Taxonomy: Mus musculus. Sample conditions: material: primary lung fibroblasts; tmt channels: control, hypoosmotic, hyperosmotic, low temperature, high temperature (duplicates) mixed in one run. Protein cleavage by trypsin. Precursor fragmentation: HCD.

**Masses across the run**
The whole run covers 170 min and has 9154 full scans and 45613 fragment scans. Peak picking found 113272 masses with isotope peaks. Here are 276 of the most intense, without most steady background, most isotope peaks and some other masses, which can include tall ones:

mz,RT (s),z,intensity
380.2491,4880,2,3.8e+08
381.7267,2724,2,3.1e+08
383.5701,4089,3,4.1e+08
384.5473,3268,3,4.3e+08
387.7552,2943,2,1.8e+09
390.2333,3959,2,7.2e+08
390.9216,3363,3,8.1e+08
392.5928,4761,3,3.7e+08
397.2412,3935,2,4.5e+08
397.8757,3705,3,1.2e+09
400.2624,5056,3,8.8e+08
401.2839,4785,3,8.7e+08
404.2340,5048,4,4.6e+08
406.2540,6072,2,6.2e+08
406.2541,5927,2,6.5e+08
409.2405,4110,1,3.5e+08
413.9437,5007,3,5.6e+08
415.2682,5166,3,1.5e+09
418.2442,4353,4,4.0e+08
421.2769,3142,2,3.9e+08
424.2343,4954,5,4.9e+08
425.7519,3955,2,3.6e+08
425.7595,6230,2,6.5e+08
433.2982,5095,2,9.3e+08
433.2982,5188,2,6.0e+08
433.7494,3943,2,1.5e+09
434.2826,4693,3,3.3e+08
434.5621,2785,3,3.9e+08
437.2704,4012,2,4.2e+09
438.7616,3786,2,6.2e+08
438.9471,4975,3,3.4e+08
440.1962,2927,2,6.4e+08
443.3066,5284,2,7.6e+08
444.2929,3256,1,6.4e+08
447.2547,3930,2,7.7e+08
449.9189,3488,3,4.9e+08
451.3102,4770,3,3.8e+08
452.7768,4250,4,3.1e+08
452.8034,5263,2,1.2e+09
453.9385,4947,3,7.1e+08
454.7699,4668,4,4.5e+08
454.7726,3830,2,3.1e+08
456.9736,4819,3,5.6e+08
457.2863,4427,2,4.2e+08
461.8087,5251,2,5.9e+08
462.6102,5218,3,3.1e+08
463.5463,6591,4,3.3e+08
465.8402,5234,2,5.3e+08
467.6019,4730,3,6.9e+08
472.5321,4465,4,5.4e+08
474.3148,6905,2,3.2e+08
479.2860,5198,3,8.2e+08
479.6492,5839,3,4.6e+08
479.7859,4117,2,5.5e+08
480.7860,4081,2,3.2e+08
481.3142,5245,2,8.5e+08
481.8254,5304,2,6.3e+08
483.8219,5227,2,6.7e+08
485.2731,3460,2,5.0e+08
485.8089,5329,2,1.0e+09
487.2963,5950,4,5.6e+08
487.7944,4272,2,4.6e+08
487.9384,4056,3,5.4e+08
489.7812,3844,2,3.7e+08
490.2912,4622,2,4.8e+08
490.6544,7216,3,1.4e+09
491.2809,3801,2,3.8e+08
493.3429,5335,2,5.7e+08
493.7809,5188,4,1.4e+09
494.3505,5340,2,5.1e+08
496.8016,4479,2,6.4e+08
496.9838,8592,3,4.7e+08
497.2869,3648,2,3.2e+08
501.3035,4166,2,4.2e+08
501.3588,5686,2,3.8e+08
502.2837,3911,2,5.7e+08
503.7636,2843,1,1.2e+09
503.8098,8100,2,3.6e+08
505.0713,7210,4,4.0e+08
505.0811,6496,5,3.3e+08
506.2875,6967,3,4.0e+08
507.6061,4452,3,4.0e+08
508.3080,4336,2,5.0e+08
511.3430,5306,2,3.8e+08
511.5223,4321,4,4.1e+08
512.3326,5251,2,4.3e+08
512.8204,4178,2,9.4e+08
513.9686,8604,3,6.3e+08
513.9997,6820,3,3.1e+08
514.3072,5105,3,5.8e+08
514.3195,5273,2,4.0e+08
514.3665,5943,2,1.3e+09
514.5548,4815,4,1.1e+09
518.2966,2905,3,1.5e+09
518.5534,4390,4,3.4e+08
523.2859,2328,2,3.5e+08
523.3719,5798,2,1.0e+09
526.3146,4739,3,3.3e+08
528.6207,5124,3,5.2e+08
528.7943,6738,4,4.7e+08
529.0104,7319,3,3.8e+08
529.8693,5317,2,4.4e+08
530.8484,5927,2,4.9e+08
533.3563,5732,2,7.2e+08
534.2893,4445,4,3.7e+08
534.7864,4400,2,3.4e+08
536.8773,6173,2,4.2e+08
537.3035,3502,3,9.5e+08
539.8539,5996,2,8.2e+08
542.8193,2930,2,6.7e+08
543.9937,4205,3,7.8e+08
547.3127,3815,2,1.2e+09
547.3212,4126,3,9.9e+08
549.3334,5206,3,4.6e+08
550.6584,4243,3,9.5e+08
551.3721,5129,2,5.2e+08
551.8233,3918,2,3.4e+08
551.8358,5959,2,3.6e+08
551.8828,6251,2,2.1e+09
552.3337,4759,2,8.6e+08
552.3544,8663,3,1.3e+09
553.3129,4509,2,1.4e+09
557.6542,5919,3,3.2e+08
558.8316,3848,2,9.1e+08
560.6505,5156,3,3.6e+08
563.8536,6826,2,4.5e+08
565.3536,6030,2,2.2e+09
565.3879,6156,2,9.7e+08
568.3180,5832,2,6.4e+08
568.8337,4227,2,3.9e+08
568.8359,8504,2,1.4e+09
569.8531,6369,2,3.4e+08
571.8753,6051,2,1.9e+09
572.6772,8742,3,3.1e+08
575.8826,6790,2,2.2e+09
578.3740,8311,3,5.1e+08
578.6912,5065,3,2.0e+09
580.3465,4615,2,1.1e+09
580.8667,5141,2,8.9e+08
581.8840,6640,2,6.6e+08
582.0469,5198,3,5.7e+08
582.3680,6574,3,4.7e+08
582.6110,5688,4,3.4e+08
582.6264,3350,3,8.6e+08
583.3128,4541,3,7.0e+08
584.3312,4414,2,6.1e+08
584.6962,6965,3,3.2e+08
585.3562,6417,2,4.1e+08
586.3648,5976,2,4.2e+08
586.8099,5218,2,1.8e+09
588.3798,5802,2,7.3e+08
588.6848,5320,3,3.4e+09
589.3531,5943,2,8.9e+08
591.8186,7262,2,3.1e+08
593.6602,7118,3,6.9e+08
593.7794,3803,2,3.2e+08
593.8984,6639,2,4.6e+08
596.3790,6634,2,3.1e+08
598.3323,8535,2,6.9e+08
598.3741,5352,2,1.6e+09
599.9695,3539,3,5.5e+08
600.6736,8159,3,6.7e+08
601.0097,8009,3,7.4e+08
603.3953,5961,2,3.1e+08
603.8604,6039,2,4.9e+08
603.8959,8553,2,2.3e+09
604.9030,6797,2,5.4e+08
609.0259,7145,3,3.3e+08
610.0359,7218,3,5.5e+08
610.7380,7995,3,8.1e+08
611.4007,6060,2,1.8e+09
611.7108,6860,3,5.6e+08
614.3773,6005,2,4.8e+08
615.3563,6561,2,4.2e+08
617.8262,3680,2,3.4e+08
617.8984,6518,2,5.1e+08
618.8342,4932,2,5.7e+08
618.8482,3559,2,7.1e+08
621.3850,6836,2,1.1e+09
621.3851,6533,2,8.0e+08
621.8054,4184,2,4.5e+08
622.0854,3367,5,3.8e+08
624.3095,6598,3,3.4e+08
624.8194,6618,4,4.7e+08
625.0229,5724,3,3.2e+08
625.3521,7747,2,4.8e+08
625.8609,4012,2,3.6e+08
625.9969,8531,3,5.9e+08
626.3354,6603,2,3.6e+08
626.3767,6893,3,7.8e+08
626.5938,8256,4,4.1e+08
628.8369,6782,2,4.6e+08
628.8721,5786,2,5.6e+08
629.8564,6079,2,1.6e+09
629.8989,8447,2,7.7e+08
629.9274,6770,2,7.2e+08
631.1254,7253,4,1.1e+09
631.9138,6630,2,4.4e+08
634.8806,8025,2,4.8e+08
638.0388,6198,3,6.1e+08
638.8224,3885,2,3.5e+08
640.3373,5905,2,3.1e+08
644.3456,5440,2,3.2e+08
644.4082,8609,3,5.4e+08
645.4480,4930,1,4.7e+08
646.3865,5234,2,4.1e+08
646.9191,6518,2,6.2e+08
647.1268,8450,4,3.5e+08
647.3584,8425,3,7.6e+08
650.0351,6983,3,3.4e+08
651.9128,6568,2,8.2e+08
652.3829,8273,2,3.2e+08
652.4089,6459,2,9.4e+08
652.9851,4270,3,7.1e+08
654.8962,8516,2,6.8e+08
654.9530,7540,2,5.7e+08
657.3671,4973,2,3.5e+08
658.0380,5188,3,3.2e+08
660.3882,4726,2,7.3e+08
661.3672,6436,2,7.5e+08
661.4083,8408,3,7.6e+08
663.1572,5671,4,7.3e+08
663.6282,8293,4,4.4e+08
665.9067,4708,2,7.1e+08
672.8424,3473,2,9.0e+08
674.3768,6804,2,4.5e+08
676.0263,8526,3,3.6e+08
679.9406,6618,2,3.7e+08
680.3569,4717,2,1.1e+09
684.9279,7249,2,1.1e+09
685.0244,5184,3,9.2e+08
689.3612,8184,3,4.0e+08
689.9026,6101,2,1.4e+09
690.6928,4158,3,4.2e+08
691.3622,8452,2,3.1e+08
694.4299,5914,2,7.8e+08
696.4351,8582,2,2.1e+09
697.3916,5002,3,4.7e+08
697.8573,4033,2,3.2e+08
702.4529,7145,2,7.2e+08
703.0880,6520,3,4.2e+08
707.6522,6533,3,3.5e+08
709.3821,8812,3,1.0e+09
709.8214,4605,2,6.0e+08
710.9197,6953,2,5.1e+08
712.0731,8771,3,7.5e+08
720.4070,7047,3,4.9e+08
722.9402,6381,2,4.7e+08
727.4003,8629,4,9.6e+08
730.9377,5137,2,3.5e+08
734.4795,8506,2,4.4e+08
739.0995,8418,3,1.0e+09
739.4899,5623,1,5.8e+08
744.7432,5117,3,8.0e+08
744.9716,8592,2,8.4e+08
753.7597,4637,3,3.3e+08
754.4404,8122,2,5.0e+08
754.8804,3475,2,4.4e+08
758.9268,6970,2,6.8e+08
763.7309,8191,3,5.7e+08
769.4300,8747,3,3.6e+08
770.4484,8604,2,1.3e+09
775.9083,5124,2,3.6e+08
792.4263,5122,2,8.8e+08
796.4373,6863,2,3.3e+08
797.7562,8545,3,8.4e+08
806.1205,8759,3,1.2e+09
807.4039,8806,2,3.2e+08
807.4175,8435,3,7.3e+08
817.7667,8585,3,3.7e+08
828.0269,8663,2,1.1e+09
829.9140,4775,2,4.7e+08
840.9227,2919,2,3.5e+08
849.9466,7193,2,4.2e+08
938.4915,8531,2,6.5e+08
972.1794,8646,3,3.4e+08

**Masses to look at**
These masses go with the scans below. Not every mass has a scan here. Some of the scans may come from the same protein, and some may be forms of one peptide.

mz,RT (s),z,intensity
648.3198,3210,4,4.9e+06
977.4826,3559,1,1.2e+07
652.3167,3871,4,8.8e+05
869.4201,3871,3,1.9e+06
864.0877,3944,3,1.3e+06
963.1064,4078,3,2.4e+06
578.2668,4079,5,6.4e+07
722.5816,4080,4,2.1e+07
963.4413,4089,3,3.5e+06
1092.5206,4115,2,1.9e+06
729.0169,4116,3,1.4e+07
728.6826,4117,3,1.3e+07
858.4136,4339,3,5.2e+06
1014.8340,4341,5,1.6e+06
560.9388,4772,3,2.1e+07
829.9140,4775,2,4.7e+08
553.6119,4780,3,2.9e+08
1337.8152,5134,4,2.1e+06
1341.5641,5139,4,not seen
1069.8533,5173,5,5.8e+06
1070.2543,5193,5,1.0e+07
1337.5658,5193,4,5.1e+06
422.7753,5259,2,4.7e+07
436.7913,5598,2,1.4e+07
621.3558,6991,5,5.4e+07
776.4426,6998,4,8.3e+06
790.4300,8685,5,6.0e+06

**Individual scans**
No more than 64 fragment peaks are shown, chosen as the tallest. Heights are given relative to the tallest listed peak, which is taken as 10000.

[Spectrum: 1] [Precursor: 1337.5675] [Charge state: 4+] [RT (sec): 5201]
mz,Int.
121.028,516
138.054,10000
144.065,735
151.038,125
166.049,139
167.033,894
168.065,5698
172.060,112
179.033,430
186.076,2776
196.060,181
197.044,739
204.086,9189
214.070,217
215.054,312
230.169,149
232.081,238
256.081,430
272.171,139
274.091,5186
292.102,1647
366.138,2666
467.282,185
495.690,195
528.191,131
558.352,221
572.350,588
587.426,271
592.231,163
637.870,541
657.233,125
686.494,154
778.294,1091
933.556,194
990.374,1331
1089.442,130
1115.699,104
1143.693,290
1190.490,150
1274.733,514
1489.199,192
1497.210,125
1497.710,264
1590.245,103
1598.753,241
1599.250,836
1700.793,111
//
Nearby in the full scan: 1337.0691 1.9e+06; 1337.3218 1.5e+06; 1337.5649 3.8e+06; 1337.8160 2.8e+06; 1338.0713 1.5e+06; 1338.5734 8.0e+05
First choice: [+229.1629]-K[+229.1629]VSC[+57.0215]PIMPC[+57.0215]SNATVPDGEC[+57.0215]C[+57.0215]PR carrying about 2353 Da of N-glycan of unsettled composition, taking the precursor as the M+1 isotope peak (90%)
Marked peaks: 138.054 [ox HexNAc fragment], 144.065 [ox HexNAc fragment], 168.065 [ox HexNAc-2H2O], 186.076 [ox HexNAc-H2O], 204.086 [ox HexNAc], 230.169 [intact tag], 272.171 [y2+], 366.138 [ox HexHexNAc], 467.282 [b4++], 495.690 [y8++], 528.191 [ox Hex2HexNAc], 572.350 [b6++], 587.426 [b1+], 592.231 [y4+], 637.870 [b7++], 686.494 [b2+], 778.294 [y6+], 933.556 [b4+], 990.374 [y8+], 1089.442 [y9+], 1115.699 [a6+], 1143.693 [b6+], 1190.490 [y10+], 1274.733 [b7+], 1497.210 [Y0++], 1497.710 [Y0++ isotope], 1598.753 [Y1++], 1599.250 [Y1++ isotope]

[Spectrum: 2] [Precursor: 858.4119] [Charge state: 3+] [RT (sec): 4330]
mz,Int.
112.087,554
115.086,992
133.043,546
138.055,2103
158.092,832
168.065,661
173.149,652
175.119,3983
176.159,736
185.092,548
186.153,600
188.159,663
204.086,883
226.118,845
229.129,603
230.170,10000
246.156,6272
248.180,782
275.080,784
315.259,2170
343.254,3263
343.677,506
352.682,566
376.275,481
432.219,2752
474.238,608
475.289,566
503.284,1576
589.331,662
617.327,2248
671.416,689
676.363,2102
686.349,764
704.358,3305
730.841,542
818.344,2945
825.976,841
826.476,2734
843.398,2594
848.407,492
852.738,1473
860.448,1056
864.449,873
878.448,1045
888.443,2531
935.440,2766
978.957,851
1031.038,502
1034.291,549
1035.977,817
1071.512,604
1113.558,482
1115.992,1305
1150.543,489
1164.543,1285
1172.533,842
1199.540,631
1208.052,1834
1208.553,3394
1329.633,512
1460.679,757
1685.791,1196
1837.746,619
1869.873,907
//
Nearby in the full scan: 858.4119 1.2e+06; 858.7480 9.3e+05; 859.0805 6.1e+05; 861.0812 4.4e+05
First choice: [+229.1629]-LC[+57.0215]NSPSPQMN[-17.0265]GK[+229.1629]PC[+57.0215]EGEAR (70%)
Marked peaks: 112.087 [imm(R-NH3)], 133.043 [imm(C(cam))], 158.092 [y1-NH3+], 175.119 [y1+], 185.092 [internal SP], 226.118 [internal PQ], 229.129 [y2-NH3+], 230.170 [intact tag], 246.156 [y2+], 275.080 [internal C[+57.0215]N], 315.259 [a1+], 343.254 [b1+], 432.219 [y4+], 475.289 [a2+], 503.284 [b2+], 589.331 [a3+], 617.327 [b3+], 676.363 [a4+], 686.349 [b4-H2O+], 704.358 [b4+], 730.841 [y11++], 818.344 [y7+], 843.398 [y13++], 852.738 [parent-NH3+++], 860.448 [a6+], 878.448 [b12++], 888.443 [b6+], 935.440 [y15++], 978.957 [y16++], 1035.977 [y17++], 1071.512 [b15++], 1113.558 [b8+], 1115.992 [y18++], 1164.543 [b17++], 1329.633 [y10+], 1460.679 [y11+], 1685.791 [y13+], 1869.873 [y15+]

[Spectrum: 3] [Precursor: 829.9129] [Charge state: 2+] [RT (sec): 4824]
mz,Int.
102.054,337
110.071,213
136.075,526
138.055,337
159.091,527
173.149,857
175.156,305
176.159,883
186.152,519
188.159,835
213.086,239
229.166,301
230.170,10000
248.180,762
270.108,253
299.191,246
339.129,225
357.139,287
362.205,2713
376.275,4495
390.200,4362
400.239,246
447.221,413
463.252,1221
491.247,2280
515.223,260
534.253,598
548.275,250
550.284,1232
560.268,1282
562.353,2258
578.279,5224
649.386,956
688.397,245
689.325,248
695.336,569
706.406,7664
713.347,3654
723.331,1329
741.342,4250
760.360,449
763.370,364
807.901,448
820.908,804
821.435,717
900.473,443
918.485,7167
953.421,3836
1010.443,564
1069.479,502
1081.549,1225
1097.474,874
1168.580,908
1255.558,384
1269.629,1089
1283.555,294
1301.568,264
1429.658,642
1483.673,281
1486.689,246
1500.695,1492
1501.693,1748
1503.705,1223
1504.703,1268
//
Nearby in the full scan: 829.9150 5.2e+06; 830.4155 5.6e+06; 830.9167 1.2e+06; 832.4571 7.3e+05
First choice: [+229.1629]-C[+57.0215]TSYPDGSWK[+229.1629] (99%)
Marked peaks: 136.075 [imm(Y)], 159.091 [imm(W)], 213.086 [internal PD], 230.170 [intact tag], 270.108 [internal PDG], 357.139 [internal PDGS], 362.205 [a1+], 376.275 [y1+], 390.200 [b1+], 463.252 [a2+], 491.247 [b2+], 550.284 [a3+], 560.268 [b3-H2O+], 562.353 [y2+], 578.279 [b3+], 649.386 [y3+], 688.397 [y4-H2O+], 706.406 [y4+], 713.347 [a4+], 723.331 [b4-H2O+], 741.342 [b4+], 820.908 [parent-H2O++], 821.435 [y5+], 900.473 [y6-H2O+], 918.485 [y6+], 953.421 [b6+], 1010.443 [b7+], 1069.479 [a8+], 1081.549 [y7+], 1097.474 [b8+], 1168.580 [y8+], 1255.558 [a9+], 1269.629 [y9+], 1283.555 [b9+]

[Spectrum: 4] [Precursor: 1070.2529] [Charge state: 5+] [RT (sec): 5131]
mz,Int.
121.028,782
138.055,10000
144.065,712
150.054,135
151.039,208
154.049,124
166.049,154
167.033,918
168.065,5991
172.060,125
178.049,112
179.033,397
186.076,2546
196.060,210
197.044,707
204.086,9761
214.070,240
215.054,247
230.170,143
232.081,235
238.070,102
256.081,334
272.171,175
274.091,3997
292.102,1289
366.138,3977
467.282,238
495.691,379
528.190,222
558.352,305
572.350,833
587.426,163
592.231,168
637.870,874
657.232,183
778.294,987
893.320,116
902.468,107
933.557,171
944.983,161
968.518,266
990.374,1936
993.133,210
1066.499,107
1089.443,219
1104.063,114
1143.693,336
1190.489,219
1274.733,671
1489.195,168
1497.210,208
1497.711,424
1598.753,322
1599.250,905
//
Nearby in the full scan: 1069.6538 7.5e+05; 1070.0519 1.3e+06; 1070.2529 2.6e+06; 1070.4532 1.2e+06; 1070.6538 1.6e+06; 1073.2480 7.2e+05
First choice: [+229.1629]-K[+229.1629]VSC[+57.0215]PIMPC[+57.0215]SNATVPDGEC[+57.0215]C[+57.0215]PR carrying about 2353 Da of N-glycan of unsettled composition, taking the precursor as the M+1 isotope peak (90%)
Marked peaks: 138.055 [ox HexNAc fragment], 144.065 [ox HexNAc fragment], 168.065 [ox HexNAc-2H2O], 186.076 [ox HexNAc-H2O], 204.086 [ox HexNAc], 230.170 [intact tag], 272.171 [y2+], 366.138 [ox HexHexNAc], 467.282 [b4++], 495.691 [y8++], 528.190 [ox Hex2HexNAc], 572.350 [b6++], 587.426 [b1+], 592.231 [y4+], 637.870 [b7++], 778.294 [y6+], 893.320 [y7+], 902.468 [b12++], 933.557 [b4+], 990.374 [y8+], 1089.443 [y9+], 1143.693 [b6+], 1190.489 [y10+], 1274.733 [b7+], 1497.210 [Y0++], 1497.711 [Y0++ isotope], 1598.753 [Y1++], 1599.250 [Y1++ isotope]

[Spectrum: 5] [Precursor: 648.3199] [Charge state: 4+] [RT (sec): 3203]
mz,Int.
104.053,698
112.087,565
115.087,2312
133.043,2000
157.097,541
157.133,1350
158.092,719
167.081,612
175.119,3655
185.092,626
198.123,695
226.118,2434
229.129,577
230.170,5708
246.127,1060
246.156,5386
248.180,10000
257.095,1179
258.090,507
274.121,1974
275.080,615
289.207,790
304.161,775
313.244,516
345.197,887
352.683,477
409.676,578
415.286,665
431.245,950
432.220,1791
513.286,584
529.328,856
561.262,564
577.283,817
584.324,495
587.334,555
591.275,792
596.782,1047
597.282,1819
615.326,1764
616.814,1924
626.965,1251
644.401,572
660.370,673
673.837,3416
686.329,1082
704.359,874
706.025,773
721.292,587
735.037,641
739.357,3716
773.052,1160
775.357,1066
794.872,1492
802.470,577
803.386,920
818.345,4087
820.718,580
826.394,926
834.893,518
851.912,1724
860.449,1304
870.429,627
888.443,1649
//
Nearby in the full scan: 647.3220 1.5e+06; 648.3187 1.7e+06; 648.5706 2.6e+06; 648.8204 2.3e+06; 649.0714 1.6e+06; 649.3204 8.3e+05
First choice: [+229.1629]-LC[+57.0215]NSPSPQMNGK[+229.1629]PC[+57.0215]EGEAR (99%)
Marked peaks: 104.053 [imm(M)], 112.087 [imm(R-NH3)], 133.043 [imm(C(cam))], 158.092 [y1-NH3+], 175.119 [y1+], 229.129 [y2-NH3+], 230.170 [intact tag], 246.156 [y2+], 409.676 [y7++], 432.220 [y4+], 529.328 [internal NGK[+229.1629]], 561.262 [y5+], 616.814 [y9++], 660.370 [internal MNGK[+229.1629]], 673.837 [y10++], 704.359 [b4+], 721.292 [y6+], 739.357 [y11++], 794.872 [y12-NH3++], 803.386 [y12++], 818.345 [y7+], 851.912 [y13++], 860.449 [a6+], 870.429 [b6-H2O+], 888.443 [b6+]

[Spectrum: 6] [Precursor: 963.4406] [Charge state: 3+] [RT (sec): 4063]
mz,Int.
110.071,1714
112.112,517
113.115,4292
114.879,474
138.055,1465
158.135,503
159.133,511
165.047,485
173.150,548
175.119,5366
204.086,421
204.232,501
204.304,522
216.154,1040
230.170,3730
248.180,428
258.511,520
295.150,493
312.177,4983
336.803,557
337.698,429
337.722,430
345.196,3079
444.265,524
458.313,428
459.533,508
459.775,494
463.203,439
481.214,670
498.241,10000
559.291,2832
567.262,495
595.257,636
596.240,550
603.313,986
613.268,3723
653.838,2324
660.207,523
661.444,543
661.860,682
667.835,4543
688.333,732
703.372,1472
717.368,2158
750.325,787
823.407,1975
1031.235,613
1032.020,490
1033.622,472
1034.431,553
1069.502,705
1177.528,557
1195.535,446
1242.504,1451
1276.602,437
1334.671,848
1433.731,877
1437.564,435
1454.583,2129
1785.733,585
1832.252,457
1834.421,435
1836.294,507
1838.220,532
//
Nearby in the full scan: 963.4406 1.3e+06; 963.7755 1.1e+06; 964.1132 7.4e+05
First choice: [+229.1629]-DVDEC[+57.0215]K[+229.1629]EVPDAC[+57.0215]FNHN[+0.9840]GEHR picked at isotope +1 (90%)
Marked peaks: 110.071 [imm(H)], 175.119 [y1+], 230.170 [intact tag], 295.150 [y2-NH3+], 312.177 [y2+], 345.196 [b1+], 444.265 [b2+], 481.214 [y4-NH3+], 498.241 [y4+], 559.291 [b3+], 595.257 [y5-H2O+], 596.240 [y5-NH3+], 603.313 [b6++], 613.268 [y5+], 667.835 [b7++], 688.333 [b4+], 717.368 [b8++], 750.325 [y6+], 823.407 [b10++], 1069.502 [b14++], 1195.535 [b16++], 1242.504 [y10+], 1334.671 [b7+], 1433.731 [b8+], 1437.564 [y12-NH3+], 1454.583 [y12+]

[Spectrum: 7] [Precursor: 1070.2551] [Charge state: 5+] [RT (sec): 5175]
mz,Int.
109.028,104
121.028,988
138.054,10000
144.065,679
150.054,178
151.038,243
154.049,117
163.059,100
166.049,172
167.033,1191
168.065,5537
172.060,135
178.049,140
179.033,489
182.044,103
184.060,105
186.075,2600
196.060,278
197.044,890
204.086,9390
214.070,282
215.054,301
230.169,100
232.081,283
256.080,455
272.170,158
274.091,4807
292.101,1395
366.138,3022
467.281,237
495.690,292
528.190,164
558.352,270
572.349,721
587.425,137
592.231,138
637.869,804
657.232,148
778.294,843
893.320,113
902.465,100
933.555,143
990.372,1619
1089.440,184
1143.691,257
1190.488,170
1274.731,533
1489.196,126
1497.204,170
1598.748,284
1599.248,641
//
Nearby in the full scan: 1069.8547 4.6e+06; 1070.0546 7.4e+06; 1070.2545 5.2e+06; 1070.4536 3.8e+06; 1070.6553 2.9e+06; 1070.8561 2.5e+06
First choice: [+229.1629]-K[+229.1629]VSC[+57.0215]PIMPC[+57.0215]SNATVPDGEC[+57.0215]C[+57.0215]PR carrying about 2353 Da of N-glycan of unsettled composition, taking the precursor as the M+1 isotope peak (90%)
Marked peaks: 138.054 [ox HexNAc fragment], 144.065 [ox HexNAc fragment], 168.065 [ox HexNAc-2H2O], 186.075 [ox HexNAc-H2O], 204.086 [ox HexNAc], 230.169 [intact tag], 272.170 [y2+], 366.138 [ox HexHexNAc], 467.281 [b4++], 495.690 [y8++], 528.190 [ox Hex2HexNAc], 572.349 [b6++], 587.425 [b1+], 592.231 [y4+], 637.869 [b7++], 778.294 [y6+], 893.320 [y7+], 902.465 [b12++], 933.555 [b4+], 990.372 [y8+], 1089.440 [y9+], 1143.691 [b6+], 1190.488 [y10+], 1274.731 [b7+], 1497.204 [Y0++], 1598.748 [Y1++], 1599.248 [Y1++ isotope]

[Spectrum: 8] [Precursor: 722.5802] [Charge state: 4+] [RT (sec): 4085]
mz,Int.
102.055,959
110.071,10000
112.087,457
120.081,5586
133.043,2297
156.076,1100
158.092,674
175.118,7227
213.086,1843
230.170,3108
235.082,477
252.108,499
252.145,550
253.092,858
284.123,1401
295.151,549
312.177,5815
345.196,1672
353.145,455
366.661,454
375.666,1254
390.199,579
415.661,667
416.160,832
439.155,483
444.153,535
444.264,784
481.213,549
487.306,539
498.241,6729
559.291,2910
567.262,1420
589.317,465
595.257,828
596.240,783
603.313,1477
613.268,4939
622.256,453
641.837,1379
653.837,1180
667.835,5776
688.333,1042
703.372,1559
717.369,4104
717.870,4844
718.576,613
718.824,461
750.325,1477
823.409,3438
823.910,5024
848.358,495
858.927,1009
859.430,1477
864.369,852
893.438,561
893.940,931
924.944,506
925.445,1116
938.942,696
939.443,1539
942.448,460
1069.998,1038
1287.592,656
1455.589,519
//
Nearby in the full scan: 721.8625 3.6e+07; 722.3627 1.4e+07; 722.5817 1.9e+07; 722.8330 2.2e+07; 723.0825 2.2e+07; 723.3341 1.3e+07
First choice: [+229.1629]-DVDEC[+57.0215]K[+229.1629]EVPDAC[+57.0215]FNHN[+0.9840]GEHR (99%)
Marked peaks: 102.055 [imm(E)], 110.071 [imm(H)], 112.087 [imm(R-NH3)], 120.081 [imm(F)], 133.043 [imm(C(cam))], 158.092 [y1-NH3+], 175.118 [y1+], 213.086 [internal PD], 230.170 [intact tag], 252.108 [internal NH], 253.092 [internal HN[+0.9840]], 284.123 [internal PDA], 295.151 [y2-NH3+], 312.177 [y2+], 345.196 [b1+], 366.661 [y6-H2O++], 375.666 [y6++], 439.155 [internal HN[+0.9840]GE], 444.153 [internal PDAC[+57.0215]], 444.264 [b2+], 481.213 [y4-NH3+], 487.306 [internal K[+229.1629]E], 498.241 [y4+], 559.291 [b3+], 595.257 [y5-H2O+], 596.240 [y5-NH3+], 603.313 [b6++], 613.268 [y5+], 667.835 [b7++], 688.333 [b4+], 717.369 [b8++], 717.870 [b8++ isotope], 750.325 [y6+], 823.409 [b10++], 823.910 [b10++ isotope], 848.358 [b5+], 858.927 [b11++], 859.430 [b11++ isotope], 864.369 [y7+], 938.942 [b12++], 939.443 [b12++ isotope]

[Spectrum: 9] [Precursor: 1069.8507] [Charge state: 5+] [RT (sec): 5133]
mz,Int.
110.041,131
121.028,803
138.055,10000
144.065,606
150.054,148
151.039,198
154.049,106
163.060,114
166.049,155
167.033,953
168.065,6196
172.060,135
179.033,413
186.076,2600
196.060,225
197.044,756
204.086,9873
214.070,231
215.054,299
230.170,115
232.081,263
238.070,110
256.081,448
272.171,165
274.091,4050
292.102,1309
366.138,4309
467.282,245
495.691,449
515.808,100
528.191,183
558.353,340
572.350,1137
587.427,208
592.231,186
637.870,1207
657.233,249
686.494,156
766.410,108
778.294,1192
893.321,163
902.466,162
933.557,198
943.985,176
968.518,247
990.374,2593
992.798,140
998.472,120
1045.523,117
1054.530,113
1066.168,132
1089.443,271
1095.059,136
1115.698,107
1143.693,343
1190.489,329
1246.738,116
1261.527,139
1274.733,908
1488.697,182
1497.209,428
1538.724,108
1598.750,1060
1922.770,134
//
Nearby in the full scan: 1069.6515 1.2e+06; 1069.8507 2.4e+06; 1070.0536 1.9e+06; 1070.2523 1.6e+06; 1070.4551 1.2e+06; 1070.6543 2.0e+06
First choice: [+229.1629]-K[+229.1629]VSC[+57.0215]PIMPC[+57.0215]SNATVPDGEC[+57.0215]C[+57.0215]PR, glycosylated (about 2352 Da of glycan, composition uncertain) (90%)
Marked peaks: 138.055 [ox HexNAc fragment], 144.065 [ox HexNAc fragment], 168.065 [ox HexNAc-2H2O], 186.076 [ox HexNAc-H2O], 204.086 [ox HexNAc], 230.170 [intact tag], 272.171 [y2+], 274.091 [ox NeuAc-H2O], 292.102 [ox NeuAc], 366.138 [ox HexHexNAc], 467.282 [b4++], 495.691 [y8++], 515.808 [b5++], 528.191 [ox Hex2HexNAc], 572.350 [b6++], 587.427 [b1+], 592.231 [y4+], 637.870 [b7++], 657.233 [ox HexHexNAcNeuAc], 686.494 [b2+], 766.410 [b9++], 778.294 [y6+], 893.321 [y7+], 902.466 [b12++], 933.557 [b4+], 943.985 [b13-H2O++], 990.374 [y8+], 998.472 [Y0+++], 1066.168 [Y1+++], 1089.443 [y9+], 1115.698 [a6+], 1143.693 [b6+], 1190.489 [y10+], 1246.738 [a7+], 1261.527 [y11+], 1274.733 [b7+], 1497.209 [Y0++], 1598.750 [Y1++]

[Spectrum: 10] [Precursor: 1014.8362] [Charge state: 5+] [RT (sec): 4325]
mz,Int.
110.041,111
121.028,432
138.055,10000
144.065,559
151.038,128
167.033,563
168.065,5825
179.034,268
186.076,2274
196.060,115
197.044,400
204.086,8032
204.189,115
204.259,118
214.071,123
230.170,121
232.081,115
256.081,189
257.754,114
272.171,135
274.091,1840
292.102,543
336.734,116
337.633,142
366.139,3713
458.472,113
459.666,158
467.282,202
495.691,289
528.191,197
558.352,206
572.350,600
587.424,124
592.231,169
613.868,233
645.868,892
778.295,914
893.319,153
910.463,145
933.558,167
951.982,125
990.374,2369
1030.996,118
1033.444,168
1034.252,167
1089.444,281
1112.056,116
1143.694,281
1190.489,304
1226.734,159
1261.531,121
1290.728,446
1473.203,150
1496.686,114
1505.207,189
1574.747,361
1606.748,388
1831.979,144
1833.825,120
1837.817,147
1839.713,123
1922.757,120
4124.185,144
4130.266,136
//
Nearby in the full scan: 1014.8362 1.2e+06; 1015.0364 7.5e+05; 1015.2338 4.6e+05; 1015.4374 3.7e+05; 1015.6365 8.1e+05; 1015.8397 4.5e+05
First choice: [+229.1629]-K[+229.1629]VSC[+57.0215]PIM[+15.9949]PC[+57.0215]SNATVPDGEC[+57.0215]C[+57.0215]PR plus an N-glycan near 2061 Da; its composition is open (90%)
Marked peaks: 138.055 [ox HexNAc fragment], 144.065 [ox HexNAc fragment], 168.065 [ox HexNAc-2H2O], 186.076 [ox HexNAc-H2O], 204.086 [ox HexNAc], 230.170 [intact tag], 272.171 [y2+], 366.139 [ox HexHexNAc], 467.282 [b4++], 495.691 [y8++], 528.191 [ox Hex2HexNAc], 572.350 [b6++], 587.424 [b1+], 592.231 [y4+], 645.868 [b7++], 778.295 [y6+], 893.319 [y7+], 910.463 [b12++], 933.558 [b4+], 951.982 [b13-H2O++], 990.374 [y8+], 1089.444 [y9+], 1143.694 [b6+], 1190.489 [y10+], 1226.734 [b7-CH4SO+], 1261.531 [y11+], 1290.728 [b7+], 1505.207 [Y0++], 1606.748 [Y1++]

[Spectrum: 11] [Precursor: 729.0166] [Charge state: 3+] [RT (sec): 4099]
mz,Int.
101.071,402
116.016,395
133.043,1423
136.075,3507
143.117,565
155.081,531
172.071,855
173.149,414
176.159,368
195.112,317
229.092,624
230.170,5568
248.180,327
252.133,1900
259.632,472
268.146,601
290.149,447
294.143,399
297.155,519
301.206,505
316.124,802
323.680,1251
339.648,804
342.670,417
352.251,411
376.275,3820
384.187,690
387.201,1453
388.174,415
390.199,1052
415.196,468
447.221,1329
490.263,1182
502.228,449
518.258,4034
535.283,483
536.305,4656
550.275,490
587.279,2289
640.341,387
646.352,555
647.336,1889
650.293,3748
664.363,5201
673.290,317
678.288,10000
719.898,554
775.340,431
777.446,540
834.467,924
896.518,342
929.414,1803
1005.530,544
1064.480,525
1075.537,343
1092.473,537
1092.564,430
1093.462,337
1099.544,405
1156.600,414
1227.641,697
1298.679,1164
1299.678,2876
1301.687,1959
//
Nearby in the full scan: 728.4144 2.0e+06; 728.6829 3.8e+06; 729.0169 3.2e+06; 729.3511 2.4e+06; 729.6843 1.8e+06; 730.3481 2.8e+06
First choice: [+229.1629]-C[+57.0215]GAC[+57.0215]PPGYSGNGIQC[+57.0215]K[+229.1629] picked at isotope +1 (99%)
Marked peaks: 101.071 [imm(Q)], 133.043 [imm(C(cam))], 136.075 [imm(Y)], 155.081 [internal PG], 172.071 [internal GN], 195.112 [internal PP], 229.092 [internal GNG], 230.170 [intact tag], 252.133 [internal PPG], 316.124 [internal SGNG], 376.275 [y1+], 390.199 [b1+], 415.196 [internal PPGY], 447.221 [b2+], 490.263 [a3+], 502.228 [internal PPGYS], 518.258 [b3+], 536.305 [y2+], 646.352 [y3-H2O+], 647.336 [y3-NH3+], 650.293 [a4+], 664.363 [y3+], 678.288 [b4+], 775.340 [b5+], 777.446 [y4+], 834.467 [y5+], 929.414 [b7+], 1005.530 [y7+], 1064.480 [a8+], 1075.537 [y8-NH3+], 1092.473 [b8+], 1092.564 [y8+]

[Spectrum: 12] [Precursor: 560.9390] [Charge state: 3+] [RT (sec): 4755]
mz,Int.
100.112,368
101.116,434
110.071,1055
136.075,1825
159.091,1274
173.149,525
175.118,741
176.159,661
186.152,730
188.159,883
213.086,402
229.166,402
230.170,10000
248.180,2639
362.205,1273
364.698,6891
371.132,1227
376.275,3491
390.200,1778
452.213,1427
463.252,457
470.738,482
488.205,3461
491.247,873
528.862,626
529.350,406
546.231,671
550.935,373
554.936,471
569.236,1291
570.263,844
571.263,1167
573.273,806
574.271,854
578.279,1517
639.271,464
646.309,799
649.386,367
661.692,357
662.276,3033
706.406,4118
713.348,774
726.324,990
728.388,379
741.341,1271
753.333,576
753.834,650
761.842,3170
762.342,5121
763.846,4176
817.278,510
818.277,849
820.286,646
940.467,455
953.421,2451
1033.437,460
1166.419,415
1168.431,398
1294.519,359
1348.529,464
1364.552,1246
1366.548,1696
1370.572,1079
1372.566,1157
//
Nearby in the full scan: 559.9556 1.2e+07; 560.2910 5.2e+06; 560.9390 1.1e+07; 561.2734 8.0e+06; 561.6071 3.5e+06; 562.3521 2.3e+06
First choice: unidentified

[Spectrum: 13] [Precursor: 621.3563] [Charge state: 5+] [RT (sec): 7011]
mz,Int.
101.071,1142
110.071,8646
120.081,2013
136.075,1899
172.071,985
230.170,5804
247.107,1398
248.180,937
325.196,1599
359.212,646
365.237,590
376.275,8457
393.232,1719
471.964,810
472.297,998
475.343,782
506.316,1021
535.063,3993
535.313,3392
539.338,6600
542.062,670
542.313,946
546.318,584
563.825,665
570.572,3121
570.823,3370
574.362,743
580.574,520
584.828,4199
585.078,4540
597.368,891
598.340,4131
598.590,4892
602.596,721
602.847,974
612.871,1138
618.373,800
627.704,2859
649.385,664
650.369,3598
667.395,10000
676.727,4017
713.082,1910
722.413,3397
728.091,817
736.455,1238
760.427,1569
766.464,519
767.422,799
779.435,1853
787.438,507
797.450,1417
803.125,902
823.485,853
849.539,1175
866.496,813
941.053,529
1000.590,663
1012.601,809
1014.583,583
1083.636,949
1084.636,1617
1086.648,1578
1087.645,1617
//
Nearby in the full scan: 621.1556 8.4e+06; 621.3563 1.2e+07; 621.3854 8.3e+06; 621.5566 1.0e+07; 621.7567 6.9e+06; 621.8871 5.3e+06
First choice: [+229.1629]-ELVSELK[+229.1629]RPPLC[+57.0215]FHNGVQYK[+229.1629] picked at isotope +1 (95%)
Marked peaks: 101.071 [imm(Q)], 110.071 [imm(H)], 120.081 [imm(F)], 136.075 [imm(Y)], 172.071 [internal NG], 230.170 [intact tag], 359.212 [b1+], 376.275 [y1+], 471.964 [b8+++], 472.297 [b2+], 539.338 [y2+], 574.362 [b11+++], 627.704 [b12+++], 649.385 [y3-H2O+], 650.369 [y3-NH3+], 667.395 [y3+], 676.727 [b13+++], 722.413 [b14+++], 760.427 [b15+++], 766.464 [y4+], 779.435 [b16+++], 787.438 [b5+], 823.485 [y5+], 941.053 [b12++], 1014.583 [b13++]

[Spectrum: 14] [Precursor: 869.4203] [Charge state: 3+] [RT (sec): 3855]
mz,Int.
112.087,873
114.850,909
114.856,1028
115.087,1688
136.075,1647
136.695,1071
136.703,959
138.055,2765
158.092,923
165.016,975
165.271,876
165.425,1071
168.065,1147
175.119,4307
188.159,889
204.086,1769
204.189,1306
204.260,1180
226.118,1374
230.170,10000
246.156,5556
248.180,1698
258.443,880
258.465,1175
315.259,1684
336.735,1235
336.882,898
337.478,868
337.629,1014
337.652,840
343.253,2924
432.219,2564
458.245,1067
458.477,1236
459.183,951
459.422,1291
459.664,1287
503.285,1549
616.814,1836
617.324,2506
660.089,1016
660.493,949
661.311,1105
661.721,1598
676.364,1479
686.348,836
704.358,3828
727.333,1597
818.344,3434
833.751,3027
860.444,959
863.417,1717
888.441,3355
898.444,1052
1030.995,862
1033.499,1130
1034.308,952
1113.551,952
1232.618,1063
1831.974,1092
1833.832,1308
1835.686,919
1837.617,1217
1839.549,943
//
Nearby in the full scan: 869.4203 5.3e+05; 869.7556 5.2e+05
Against scan 5, this peptide measures about 15.99 Da heavier. Recurring here: scan 5's b4+, b6+, y1+, y2+, y4+, y7+ and y9++.
First choice: [+229.1629]-LC[+57.0215]NSPSPQM[+15.9949]NGK[+229.1629]PC[+57.0215]EGEAR (99%)
Marked peaks: 112.087 [imm(R-NH3)], 158.092 [y1-NH3+], 175.119 [y1+], 230.170 [intact tag], 246.156 [y2+], 315.259 [a1+], 343.253 [b1+], 432.219 [y4+], 503.285 [b2+], 616.814 [y9++], 617.324 [b3+], 676.364 [a4+], 686.348 [b4-H2O+], 704.358 [b4+], 818.344 [y7+], 860.444 [a6+], 863.417 [parent-H2O+++], 888.441 [b6+], 1113.551 [b8+], 1232.618 [y9+]

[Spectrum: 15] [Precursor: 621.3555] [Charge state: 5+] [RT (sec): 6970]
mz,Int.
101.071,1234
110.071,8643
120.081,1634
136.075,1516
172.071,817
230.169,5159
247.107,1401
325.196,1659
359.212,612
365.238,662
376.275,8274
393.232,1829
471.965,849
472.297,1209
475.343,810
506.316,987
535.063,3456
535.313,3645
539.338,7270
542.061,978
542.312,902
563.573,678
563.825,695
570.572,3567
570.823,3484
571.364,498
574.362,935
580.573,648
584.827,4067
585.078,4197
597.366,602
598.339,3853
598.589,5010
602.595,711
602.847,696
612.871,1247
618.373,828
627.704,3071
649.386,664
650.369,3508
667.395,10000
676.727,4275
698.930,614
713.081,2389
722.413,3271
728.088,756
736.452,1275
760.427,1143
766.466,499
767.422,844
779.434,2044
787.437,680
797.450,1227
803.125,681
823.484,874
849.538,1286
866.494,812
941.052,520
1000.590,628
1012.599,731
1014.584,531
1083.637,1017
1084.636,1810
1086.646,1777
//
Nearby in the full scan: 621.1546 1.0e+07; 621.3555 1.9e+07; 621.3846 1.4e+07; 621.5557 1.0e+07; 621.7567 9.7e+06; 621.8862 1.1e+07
First choice: [+229.1629]-ELVSELK[+229.1629]RPPLC[+57.0215]FHNGVQYK[+229.1629] picked at isotope +1 (90%) or [+229.1629]-ELVSELK[+229.1629]RPPLC[+57.0215]FHN[+0.9840]GVQYK[+229.1629] (5%)
Marked peaks (best match): 101.071 [imm(Q)], 110.071 [imm(H)], 120.081 [imm(F)], 136.075 [imm(Y)], 172.071 [internal NG], 230.169 [intact tag], 359.212 [b1+], 376.275 [y1+], 471.965 [b8+++], 472.297 [b2+], 539.338 [y2+], 571.364 [b3+], 574.362 [b11+++], 627.704 [b12+++], 649.386 [y3-H2O+], 650.369 [y3-NH3+], 667.395 [y3+], 676.727 [b13+++], 698.930 [b8-NH3++], 722.413 [b14+++], 760.427 [b15+++], 766.466 [y4+], 779.434 [b16+++], 787.437 [b5+], 823.484 [y5+], 941.052 [b12++], 1014.584 [b13++]

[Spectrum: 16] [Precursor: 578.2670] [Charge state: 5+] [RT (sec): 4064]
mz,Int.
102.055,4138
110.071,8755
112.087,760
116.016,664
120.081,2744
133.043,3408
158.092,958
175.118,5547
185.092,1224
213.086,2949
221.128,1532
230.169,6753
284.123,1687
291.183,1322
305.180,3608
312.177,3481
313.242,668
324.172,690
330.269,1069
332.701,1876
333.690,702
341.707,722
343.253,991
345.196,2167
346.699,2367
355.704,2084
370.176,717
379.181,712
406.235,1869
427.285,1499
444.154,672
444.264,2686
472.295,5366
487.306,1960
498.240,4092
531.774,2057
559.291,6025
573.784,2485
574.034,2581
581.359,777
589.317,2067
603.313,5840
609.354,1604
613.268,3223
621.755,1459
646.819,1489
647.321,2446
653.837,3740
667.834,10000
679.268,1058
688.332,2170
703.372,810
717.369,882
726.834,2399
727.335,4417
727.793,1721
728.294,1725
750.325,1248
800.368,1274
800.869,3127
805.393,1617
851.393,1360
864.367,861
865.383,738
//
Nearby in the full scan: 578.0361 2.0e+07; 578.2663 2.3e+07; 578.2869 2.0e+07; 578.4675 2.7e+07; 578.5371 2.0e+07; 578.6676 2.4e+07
The same neutral mass as scan 8, in a different charge state and at about the same time. Shared peaks include that scan's b7++, b8++, y1+, y2+, y4+, y5+, y6+ and y7+.
First choice: [+229.1629]-DVDEC[+57.0215]K[+229.1629]EVPDAC[+57.0215]FNHN[+0.9840]GEHR (99%)
Marked peaks: 102.055 [imm(E)], 110.071 [imm(H)], 112.087 [imm(R-NH3)], 120.081 [imm(F)], 133.043 [imm(C(cam))], 158.092 [y1-NH3+], 175.118 [y1+], 185.092 [internal PD-CO], 213.086 [internal PD], 230.169 [intact tag], 284.123 [internal PDA], 312.177 [y2+], 345.196 [b1+], 444.154 [internal PDAC[+57.0215]], 444.264 [b2+], 487.306 [internal K[+229.1629]E], 498.240 [y4+], 559.291 [b3+], 603.313 [b6++], 613.268 [y5+], 621.755 [y10++], 667.834 [b7++], 679.268 [y11++], 688.332 [b4+], 717.369 [b8++], 727.793 [y12++], 728.294 [y12++ isotope], 750.325 [y6+], 864.367 [y7+]

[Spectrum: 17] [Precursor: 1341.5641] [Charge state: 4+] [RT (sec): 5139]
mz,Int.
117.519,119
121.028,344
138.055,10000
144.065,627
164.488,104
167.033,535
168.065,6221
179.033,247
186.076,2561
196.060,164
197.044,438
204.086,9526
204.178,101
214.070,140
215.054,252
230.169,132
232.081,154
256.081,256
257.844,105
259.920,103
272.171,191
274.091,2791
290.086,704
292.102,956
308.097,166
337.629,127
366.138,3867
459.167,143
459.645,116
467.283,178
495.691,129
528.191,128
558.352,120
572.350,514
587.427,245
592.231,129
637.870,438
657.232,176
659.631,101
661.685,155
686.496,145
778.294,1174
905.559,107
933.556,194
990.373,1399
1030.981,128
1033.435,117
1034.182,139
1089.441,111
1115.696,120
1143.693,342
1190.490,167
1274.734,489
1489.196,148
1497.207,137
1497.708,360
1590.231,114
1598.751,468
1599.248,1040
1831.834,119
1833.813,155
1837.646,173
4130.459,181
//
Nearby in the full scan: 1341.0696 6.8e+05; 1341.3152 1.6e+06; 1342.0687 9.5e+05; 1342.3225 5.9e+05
First choice: [+229.1629]-K[+229.1629]VSC[+57.0215]PIMPC[+57.0215]SNATVPDGEC[+57.0215]C[+57.0215]PR with an N-glycan of about 2368 Da, composition not settled, taking the precursor as the M+2 isotope peak (90%)
Marked peaks: 138.055 [ox HexNAc fragment], 144.065 [ox HexNAc fragment], 168.065 [ox HexNAc-2H2O], 186.076 [ox HexNAc-H2O], 204.086 [ox HexNAc], 230.169 [intact tag], 272.171 [y2+], 274.091 [ox NeuAc-H2O], 292.102 [ox NeuAc], 366.138 [ox HexHexNAc], 459.167 [internal PC[+57.0215]SN], 467.283 [b4++], 495.691 [y8++], 528.191 [ox Hex2HexNAc], 572.350 [b6++], 587.427 [b1+], 592.231 [y4+], 637.870 [b7++], 657.232 [ox HexHexNAcNeuAc], 686.496 [b2+], 778.294 [y6+], 905.559 [a4+], 933.556 [b4+], 990.373 [y8+], 1089.441 [y9+], 1115.696 [a6+], 1143.693 [b6+], 1190.490 [y10+], 1274.734 [b7+], 1497.207 [Y0++], 1497.708 [Y0++ isotope], 1598.751 [Y1++], 1599.248 [Y1++ isotope]

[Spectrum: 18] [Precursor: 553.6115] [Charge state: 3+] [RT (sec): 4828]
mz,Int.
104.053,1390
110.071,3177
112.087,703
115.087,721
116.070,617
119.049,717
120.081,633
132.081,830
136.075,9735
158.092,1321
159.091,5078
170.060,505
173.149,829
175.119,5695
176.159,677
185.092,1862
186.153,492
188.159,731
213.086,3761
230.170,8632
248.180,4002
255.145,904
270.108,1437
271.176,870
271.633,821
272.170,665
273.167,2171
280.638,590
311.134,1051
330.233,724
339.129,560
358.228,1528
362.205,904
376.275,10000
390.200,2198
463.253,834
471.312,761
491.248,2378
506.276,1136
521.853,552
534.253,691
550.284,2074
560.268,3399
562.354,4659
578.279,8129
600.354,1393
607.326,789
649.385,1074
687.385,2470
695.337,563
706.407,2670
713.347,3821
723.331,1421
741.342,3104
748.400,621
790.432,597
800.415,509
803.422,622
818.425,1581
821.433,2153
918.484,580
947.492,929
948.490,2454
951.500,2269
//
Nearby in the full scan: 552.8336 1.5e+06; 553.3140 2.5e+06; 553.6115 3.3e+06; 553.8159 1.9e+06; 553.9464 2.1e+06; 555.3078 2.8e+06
The same neutral mass as scan 3, at another charge and at about the same time. Recurring here: that scan's b3+, b4+, y1+, y2+, y3+, y4+, y5+ and y6+.
First choice: [+229.1629]-C[+57.0215]TSYPDGSWK[+229.1629] (99%)
Marked peaks: 136.075 [imm(Y)], 159.091 [imm(W)], 185.092 [internal PD-CO], 213.086 [internal PD], 230.170 [intact tag], 270.108 [internal PDG], 273.167 [y2-NH3++], 362.205 [a1+], 376.275 [y1+], 390.200 [b1+], 463.253 [a2+], 491.248 [b2+], 550.284 [a3+], 560.268 [b3-H2O+], 562.354 [y2+], 578.279 [b3+], 649.385 [y3+], 706.407 [y4+], 713.347 [a4+], 723.331 [b4-H2O+], 741.342 [b4+], 803.422 [y5-H2O+], 821.433 [y5+], 918.484 [y6+]

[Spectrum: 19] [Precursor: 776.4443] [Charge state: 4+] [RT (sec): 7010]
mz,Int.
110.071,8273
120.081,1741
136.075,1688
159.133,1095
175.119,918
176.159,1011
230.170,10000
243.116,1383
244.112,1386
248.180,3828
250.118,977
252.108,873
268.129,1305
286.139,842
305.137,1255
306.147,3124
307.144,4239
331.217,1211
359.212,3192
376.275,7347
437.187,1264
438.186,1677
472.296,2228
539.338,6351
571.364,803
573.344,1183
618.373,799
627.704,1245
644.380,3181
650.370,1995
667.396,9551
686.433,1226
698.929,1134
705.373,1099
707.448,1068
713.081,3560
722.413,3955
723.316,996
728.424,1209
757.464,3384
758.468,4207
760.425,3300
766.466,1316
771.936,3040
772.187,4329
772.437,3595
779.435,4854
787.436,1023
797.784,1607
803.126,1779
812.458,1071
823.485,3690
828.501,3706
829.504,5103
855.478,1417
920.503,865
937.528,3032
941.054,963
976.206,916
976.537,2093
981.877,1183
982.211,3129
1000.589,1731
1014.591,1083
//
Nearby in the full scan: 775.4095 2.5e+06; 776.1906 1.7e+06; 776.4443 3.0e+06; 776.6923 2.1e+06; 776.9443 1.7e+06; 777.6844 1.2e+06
First choice: [+229.1629]-ELVSELK[+229.1629]RPPLC[+57.0215]FHNGVQYK[+229.1629] picked at isotope +1 (99%)
Marked peaks: 110.071 [imm(H)], 120.081 [imm(F)], 136.075 [imm(Y)], 230.170 [intact tag], 252.108 [internal HN], 331.217 [a1+], 359.212 [b1+], 376.275 [y1+], 472.296 [b2+], 539.338 [y2+], 571.364 [b3+], 627.704 [b12+++], 650.370 [y3-NH3+], 667.396 [y3+], 698.929 [b8-NH3++], 707.448 [b8++], 722.413 [b14+++], 760.425 [b15+++], 766.466 [y4+], 771.936 [parent-NH3++++], 772.187 [parent-NH3++++ isotope], 772.437 [y15+++], 779.435 [b16+++], 787.436 [b5+], 812.458 [b17+++], 823.485 [y5+], 920.503 [y6-NH3+], 937.528 [y6+], 941.054 [b12++], 1014.591 [b13++]

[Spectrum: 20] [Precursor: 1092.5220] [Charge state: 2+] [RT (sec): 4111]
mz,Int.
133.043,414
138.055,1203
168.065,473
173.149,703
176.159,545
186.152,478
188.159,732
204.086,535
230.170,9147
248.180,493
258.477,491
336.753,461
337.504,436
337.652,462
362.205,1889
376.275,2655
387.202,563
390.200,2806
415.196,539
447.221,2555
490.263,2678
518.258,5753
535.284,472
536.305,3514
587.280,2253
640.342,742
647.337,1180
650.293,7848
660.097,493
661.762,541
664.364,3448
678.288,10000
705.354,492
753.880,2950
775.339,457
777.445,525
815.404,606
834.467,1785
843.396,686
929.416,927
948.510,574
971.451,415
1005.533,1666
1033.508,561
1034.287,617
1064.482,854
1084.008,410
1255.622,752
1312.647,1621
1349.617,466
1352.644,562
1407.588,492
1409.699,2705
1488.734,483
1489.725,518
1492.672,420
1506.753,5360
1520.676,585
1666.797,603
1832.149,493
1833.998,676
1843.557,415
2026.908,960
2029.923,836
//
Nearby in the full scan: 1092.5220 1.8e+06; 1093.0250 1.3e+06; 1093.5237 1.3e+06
First choice: [+229.1629]-C[+57.0215]GAC[+57.0215]PPGYSGNGIQC[+57.0215]K[+229.1629] (99%)
Marked peaks: 133.043 [imm(C(cam))], 230.170 [intact tag], 362.205 [a1+], 376.275 [y1+], 390.200 [b1+], 415.196 [internal PPGY], 447.221 [b2+], 490.263 [a3+], 518.258 [b3+], 536.305 [y2+], 647.337 [y3-NH3+], 650.293 [a4+], 664.364 [y3+], 678.288 [b4+], 705.354 [y11++], 753.880 [y12++], 775.339 [b5+], 777.445 [y4+], 834.467 [y5+], 929.416 [b7+], 948.510 [y6+], 1005.533 [y7+], 1084.008 [parent-NH3++], 1255.622 [y9+], 1312.647 [y10+], 1407.588 [b12+], 1409.699 [y11+], 1488.734 [y12-H2O+], 1489.725 [y12-NH3+], 1506.753 [y12+], 1520.676 [b13+], 1666.797 [y13+]

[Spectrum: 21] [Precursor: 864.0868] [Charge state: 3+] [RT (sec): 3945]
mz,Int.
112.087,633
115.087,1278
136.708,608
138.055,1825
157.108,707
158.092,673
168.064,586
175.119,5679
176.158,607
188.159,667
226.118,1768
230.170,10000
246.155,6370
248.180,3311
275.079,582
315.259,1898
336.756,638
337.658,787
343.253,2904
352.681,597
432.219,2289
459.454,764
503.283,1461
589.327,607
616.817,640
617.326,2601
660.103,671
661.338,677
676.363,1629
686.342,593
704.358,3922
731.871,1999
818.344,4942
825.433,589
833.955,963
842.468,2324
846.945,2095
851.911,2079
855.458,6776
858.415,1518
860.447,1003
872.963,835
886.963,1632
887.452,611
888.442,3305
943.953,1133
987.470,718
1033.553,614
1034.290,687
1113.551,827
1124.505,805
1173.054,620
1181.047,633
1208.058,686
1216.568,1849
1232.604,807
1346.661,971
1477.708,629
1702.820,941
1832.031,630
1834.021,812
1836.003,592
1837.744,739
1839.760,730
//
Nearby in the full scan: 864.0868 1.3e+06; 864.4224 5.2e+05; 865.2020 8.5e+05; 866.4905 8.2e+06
Same neutral mass as scan 5, at another charge, but 12 min later. Shared peaks include scan 5's b4+, b6+, y1+, y2+, y4+, y7+, y9++ and y13++.
First choice: [+229.1629]-LC[+57.0215]NSPSPQMNGK[+229.1629]PC[+57.0215]EGEAR (99%)
Marked peaks: 112.087 [imm(R-NH3)], 157.108 [y1-H2O+], 158.092 [y1-NH3+], 175.119 [y1+], 226.118 [internal PQ], 230.170 [intact tag], 246.155 [y2+], 275.079 [internal C[+57.0215]N], 315.259 [a1+], 343.253 [b1+], 432.219 [y4+], 503.283 [b2+], 589.327 [a3+], 616.817 [y9++], 617.326 [b3+], 676.363 [a4+], 686.342 [b4-H2O+], 704.358 [b4+], 818.344 [y7+], 851.911 [y13++], 858.415 [parent-NH3+++], 860.447 [a6+], 886.963 [b12++], 888.442 [b6+], 943.953 [y15++], 987.470 [y16++], 1113.551 [b8+], 1124.505 [y18++], 1173.054 [b17++], 1346.661 [y10+], 1477.708 [y11+], 1702.820 [y13+]

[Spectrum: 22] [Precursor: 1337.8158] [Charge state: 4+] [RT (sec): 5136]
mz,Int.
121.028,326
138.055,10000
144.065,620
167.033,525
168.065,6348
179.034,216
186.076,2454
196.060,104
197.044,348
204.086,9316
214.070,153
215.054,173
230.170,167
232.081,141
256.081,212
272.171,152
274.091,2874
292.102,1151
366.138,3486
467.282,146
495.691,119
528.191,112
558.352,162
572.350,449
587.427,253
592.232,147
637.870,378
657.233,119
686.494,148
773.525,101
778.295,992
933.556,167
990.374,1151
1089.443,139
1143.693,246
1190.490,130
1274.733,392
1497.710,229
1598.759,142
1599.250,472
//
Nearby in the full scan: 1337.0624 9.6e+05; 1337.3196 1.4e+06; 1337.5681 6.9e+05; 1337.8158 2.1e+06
First choice: no reliable match

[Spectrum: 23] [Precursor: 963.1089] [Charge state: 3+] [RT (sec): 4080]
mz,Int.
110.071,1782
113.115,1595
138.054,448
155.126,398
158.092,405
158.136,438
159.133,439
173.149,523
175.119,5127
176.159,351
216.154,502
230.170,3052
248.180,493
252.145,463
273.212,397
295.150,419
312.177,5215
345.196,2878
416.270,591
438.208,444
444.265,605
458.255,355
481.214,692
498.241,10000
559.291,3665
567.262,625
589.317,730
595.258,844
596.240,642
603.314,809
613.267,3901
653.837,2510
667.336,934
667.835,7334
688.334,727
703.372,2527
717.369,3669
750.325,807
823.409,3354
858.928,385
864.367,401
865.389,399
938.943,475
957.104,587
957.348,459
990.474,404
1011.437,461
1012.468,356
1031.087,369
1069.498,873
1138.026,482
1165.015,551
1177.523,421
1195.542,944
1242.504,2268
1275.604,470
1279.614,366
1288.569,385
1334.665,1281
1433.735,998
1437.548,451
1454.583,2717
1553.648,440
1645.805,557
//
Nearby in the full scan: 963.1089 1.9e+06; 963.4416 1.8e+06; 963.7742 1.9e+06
The same neutral mass as scan 16, in a different charge state and at about the same time. Recurring here: that scan's b7++, b8++, y1+, y2+, y4+, y5+, y6+ and y7+.
First choice: [+229.1629]-DVDEC[+57.0215]K[+229.1629]EVPDAC[+57.0215]FNHN[+0.9840]GEHR (99%)
Marked peaks: 110.071 [imm(H)], 158.092 [y1-NH3+], 175.119 [y1+], 230.170 [intact tag], 295.150 [y2-NH3+], 312.177 [y2+], 345.196 [b1+], 416.270 [a2+], 444.265 [b2+], 481.214 [y4-NH3+], 498.241 [y4+], 559.291 [b3+], 595.258 [y5-H2O+], 596.240 [y5-NH3+], 603.314 [b6++], 613.267 [y5+], 667.835 [b7++], 688.334 [b4+], 717.369 [b8++], 750.325 [y6+], 823.409 [b10++], 858.928 [b11++], 864.367 [y7+], 938.943 [b12++], 957.104 [parent-H2O+++], 1011.437 [y8+], 1012.468 [b13++], 1069.498 [b14++], 1138.026 [b15++], 1165.015 [y17++], 1195.542 [b16++], 1242.504 [y10+], 1288.569 [b18++], 1334.665 [b7+], 1433.735 [b8+], 1437.548 [y12-NH3+], 1454.583 [y12+], 1553.648 [y13+], 1645.805 [b10+]

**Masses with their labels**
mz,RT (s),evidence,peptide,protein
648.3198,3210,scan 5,[+229.1629]-LC[+57.0215]NSPSPQMNGK[+229.1629]PC[+57.0215]EGEAR,Thbs1
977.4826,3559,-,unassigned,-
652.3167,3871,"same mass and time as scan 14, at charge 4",[+229.1629]-LC[+57.0215]NSPSPQM[+15.9949]NGK[+229.1629]PC[+57.0215]EGEAR,Thbs1
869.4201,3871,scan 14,[+229.1629]-LC[+57.0215]NSPSPQM[+15.9949]NGK[+229.1629]PC[+57.0215]EGEAR,Thbs1
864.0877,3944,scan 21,[+229.1629]-LC[+57.0215]NSPSPQMNGK[+229.1629]PC[+57.0215]EGEAR,Thbs1
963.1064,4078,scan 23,[+229.1629]-DVDEC[+57.0215]K[+229.1629]EVPDAC[+57.0215]FNHN[+0.9840]GEHR,Thbs1
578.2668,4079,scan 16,[+229.1629]-DVDEC[+57.0215]K[+229.1629]EVPDAC[+57.0215]FNHN[+0.9840]GEHR,Thbs1
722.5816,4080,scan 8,[+229.1629]-DVDEC[+57.0215]K[+229.1629]EVPDAC[+57.0215]FNHN[+0.9840]GEHR,Thbs1
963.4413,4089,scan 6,[+229.1629]-DVDEC[+57.0215]K[+229.1629]EVPDAC[+57.0215]FNHN[+0.9840]GEHR picked at isotope +1,Thbs1
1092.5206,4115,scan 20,[+229.1629]-C[+57.0215]GAC[+57.0215]PPGYSGNGIQC[+57.0215]K[+229.1629],Thbs1
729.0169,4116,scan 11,[+229.1629]-C[+57.0215]GAC[+57.0215]PPGYSGNGIQC[+57.0215]K[+229.1629] picked at isotope +1,Thbs1
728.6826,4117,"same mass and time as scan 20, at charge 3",[+229.1629]-C[+57.0215]GAC[+57.0215]PPGYSGNGIQC[+57.0215]K[+229.1629],Thbs1
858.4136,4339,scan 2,[+229.1629]-LC[+57.0215]NSPSPQMN[-17.0265]GK[+229.1629]PC[+57.0215]EGEAR (uncertain),"Thbs1, if the peptide is right"
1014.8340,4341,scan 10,[+229.1629]-K[+229.1629]VSC[+57.0215]PIM[+15.9949]PC[+57.0215]SNATVPDGEC[+57.0215]C[+57.0215]PR carrying about 2061 Da of N-glycan of unsettled composition,Thbs1
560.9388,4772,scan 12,unassigned,-
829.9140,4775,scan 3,[+229.1629]-C[+57.0215]TSYPDGSWK[+229.1629],Thbs1
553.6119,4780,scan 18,[+229.1629]-C[+57.0215]TSYPDGSWK[+229.1629],Thbs1
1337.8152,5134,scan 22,unassigned,-
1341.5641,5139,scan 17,"[+229.1629]-K[+229.1629]VSC[+57.0215]PIMPC[+57.0215]SNATVPDGEC[+57.0215]C[+57.0215]PR plus an N-glycan near 2368 Da; its composition is open, taking the precursor as the M+2 isotope peak",Thbs1
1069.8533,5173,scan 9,[+229.1629]-K[+229.1629]VSC[+57.0215]PIMPC[+57.0215]SNATVPDGEC[+57.0215]C[+57.0215]PR plus an N-glycan near 2352 Da; its composition is open,Thbs1
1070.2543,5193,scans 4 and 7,"[+229.1629]-K[+229.1629]VSC[+57.0215]PIMPC[+57.0215]SNATVPDGEC[+57.0215]C[+57.0215]PR, glycosylated (about 2353 Da of glycan, composition uncertain), taking the precursor as the M+1 isotope peak",Thbs1
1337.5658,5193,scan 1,"[+229.1629]-K[+229.1629]VSC[+57.0215]PIMPC[+57.0215]SNATVPDGEC[+57.0215]C[+57.0215]PR, glycosylated (about 2353 Da of glycan, composition uncertain), taking the precursor as the M+1 isotope peak",Thbs1
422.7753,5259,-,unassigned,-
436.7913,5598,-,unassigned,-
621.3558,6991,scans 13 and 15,[+229.1629]-ELVSELK[+229.1629]RPPLC[+57.0215]FHNGVQYK[+229.1629] picked at isotope +1,Thbs1
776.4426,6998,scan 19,[+229.1629]-ELVSELK[+229.1629]RPPLC[+57.0215]FHNGVQYK[+229.1629] picked at isotope +1,Thbs1
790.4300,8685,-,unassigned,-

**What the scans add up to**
- Scans 1, 3, 4, 5, 6, 7, 8, 9, 10, 11, 13, 14, 15, 16, 17, 18, 19, 20, 21 and 23: 6 peptides of Thrombospondin-1 (Thbs1, P35441). These scans cover residues 307-326, 350-371, 461-479 and 562-607 of its 1170 residues. Scan 2 may belong here too.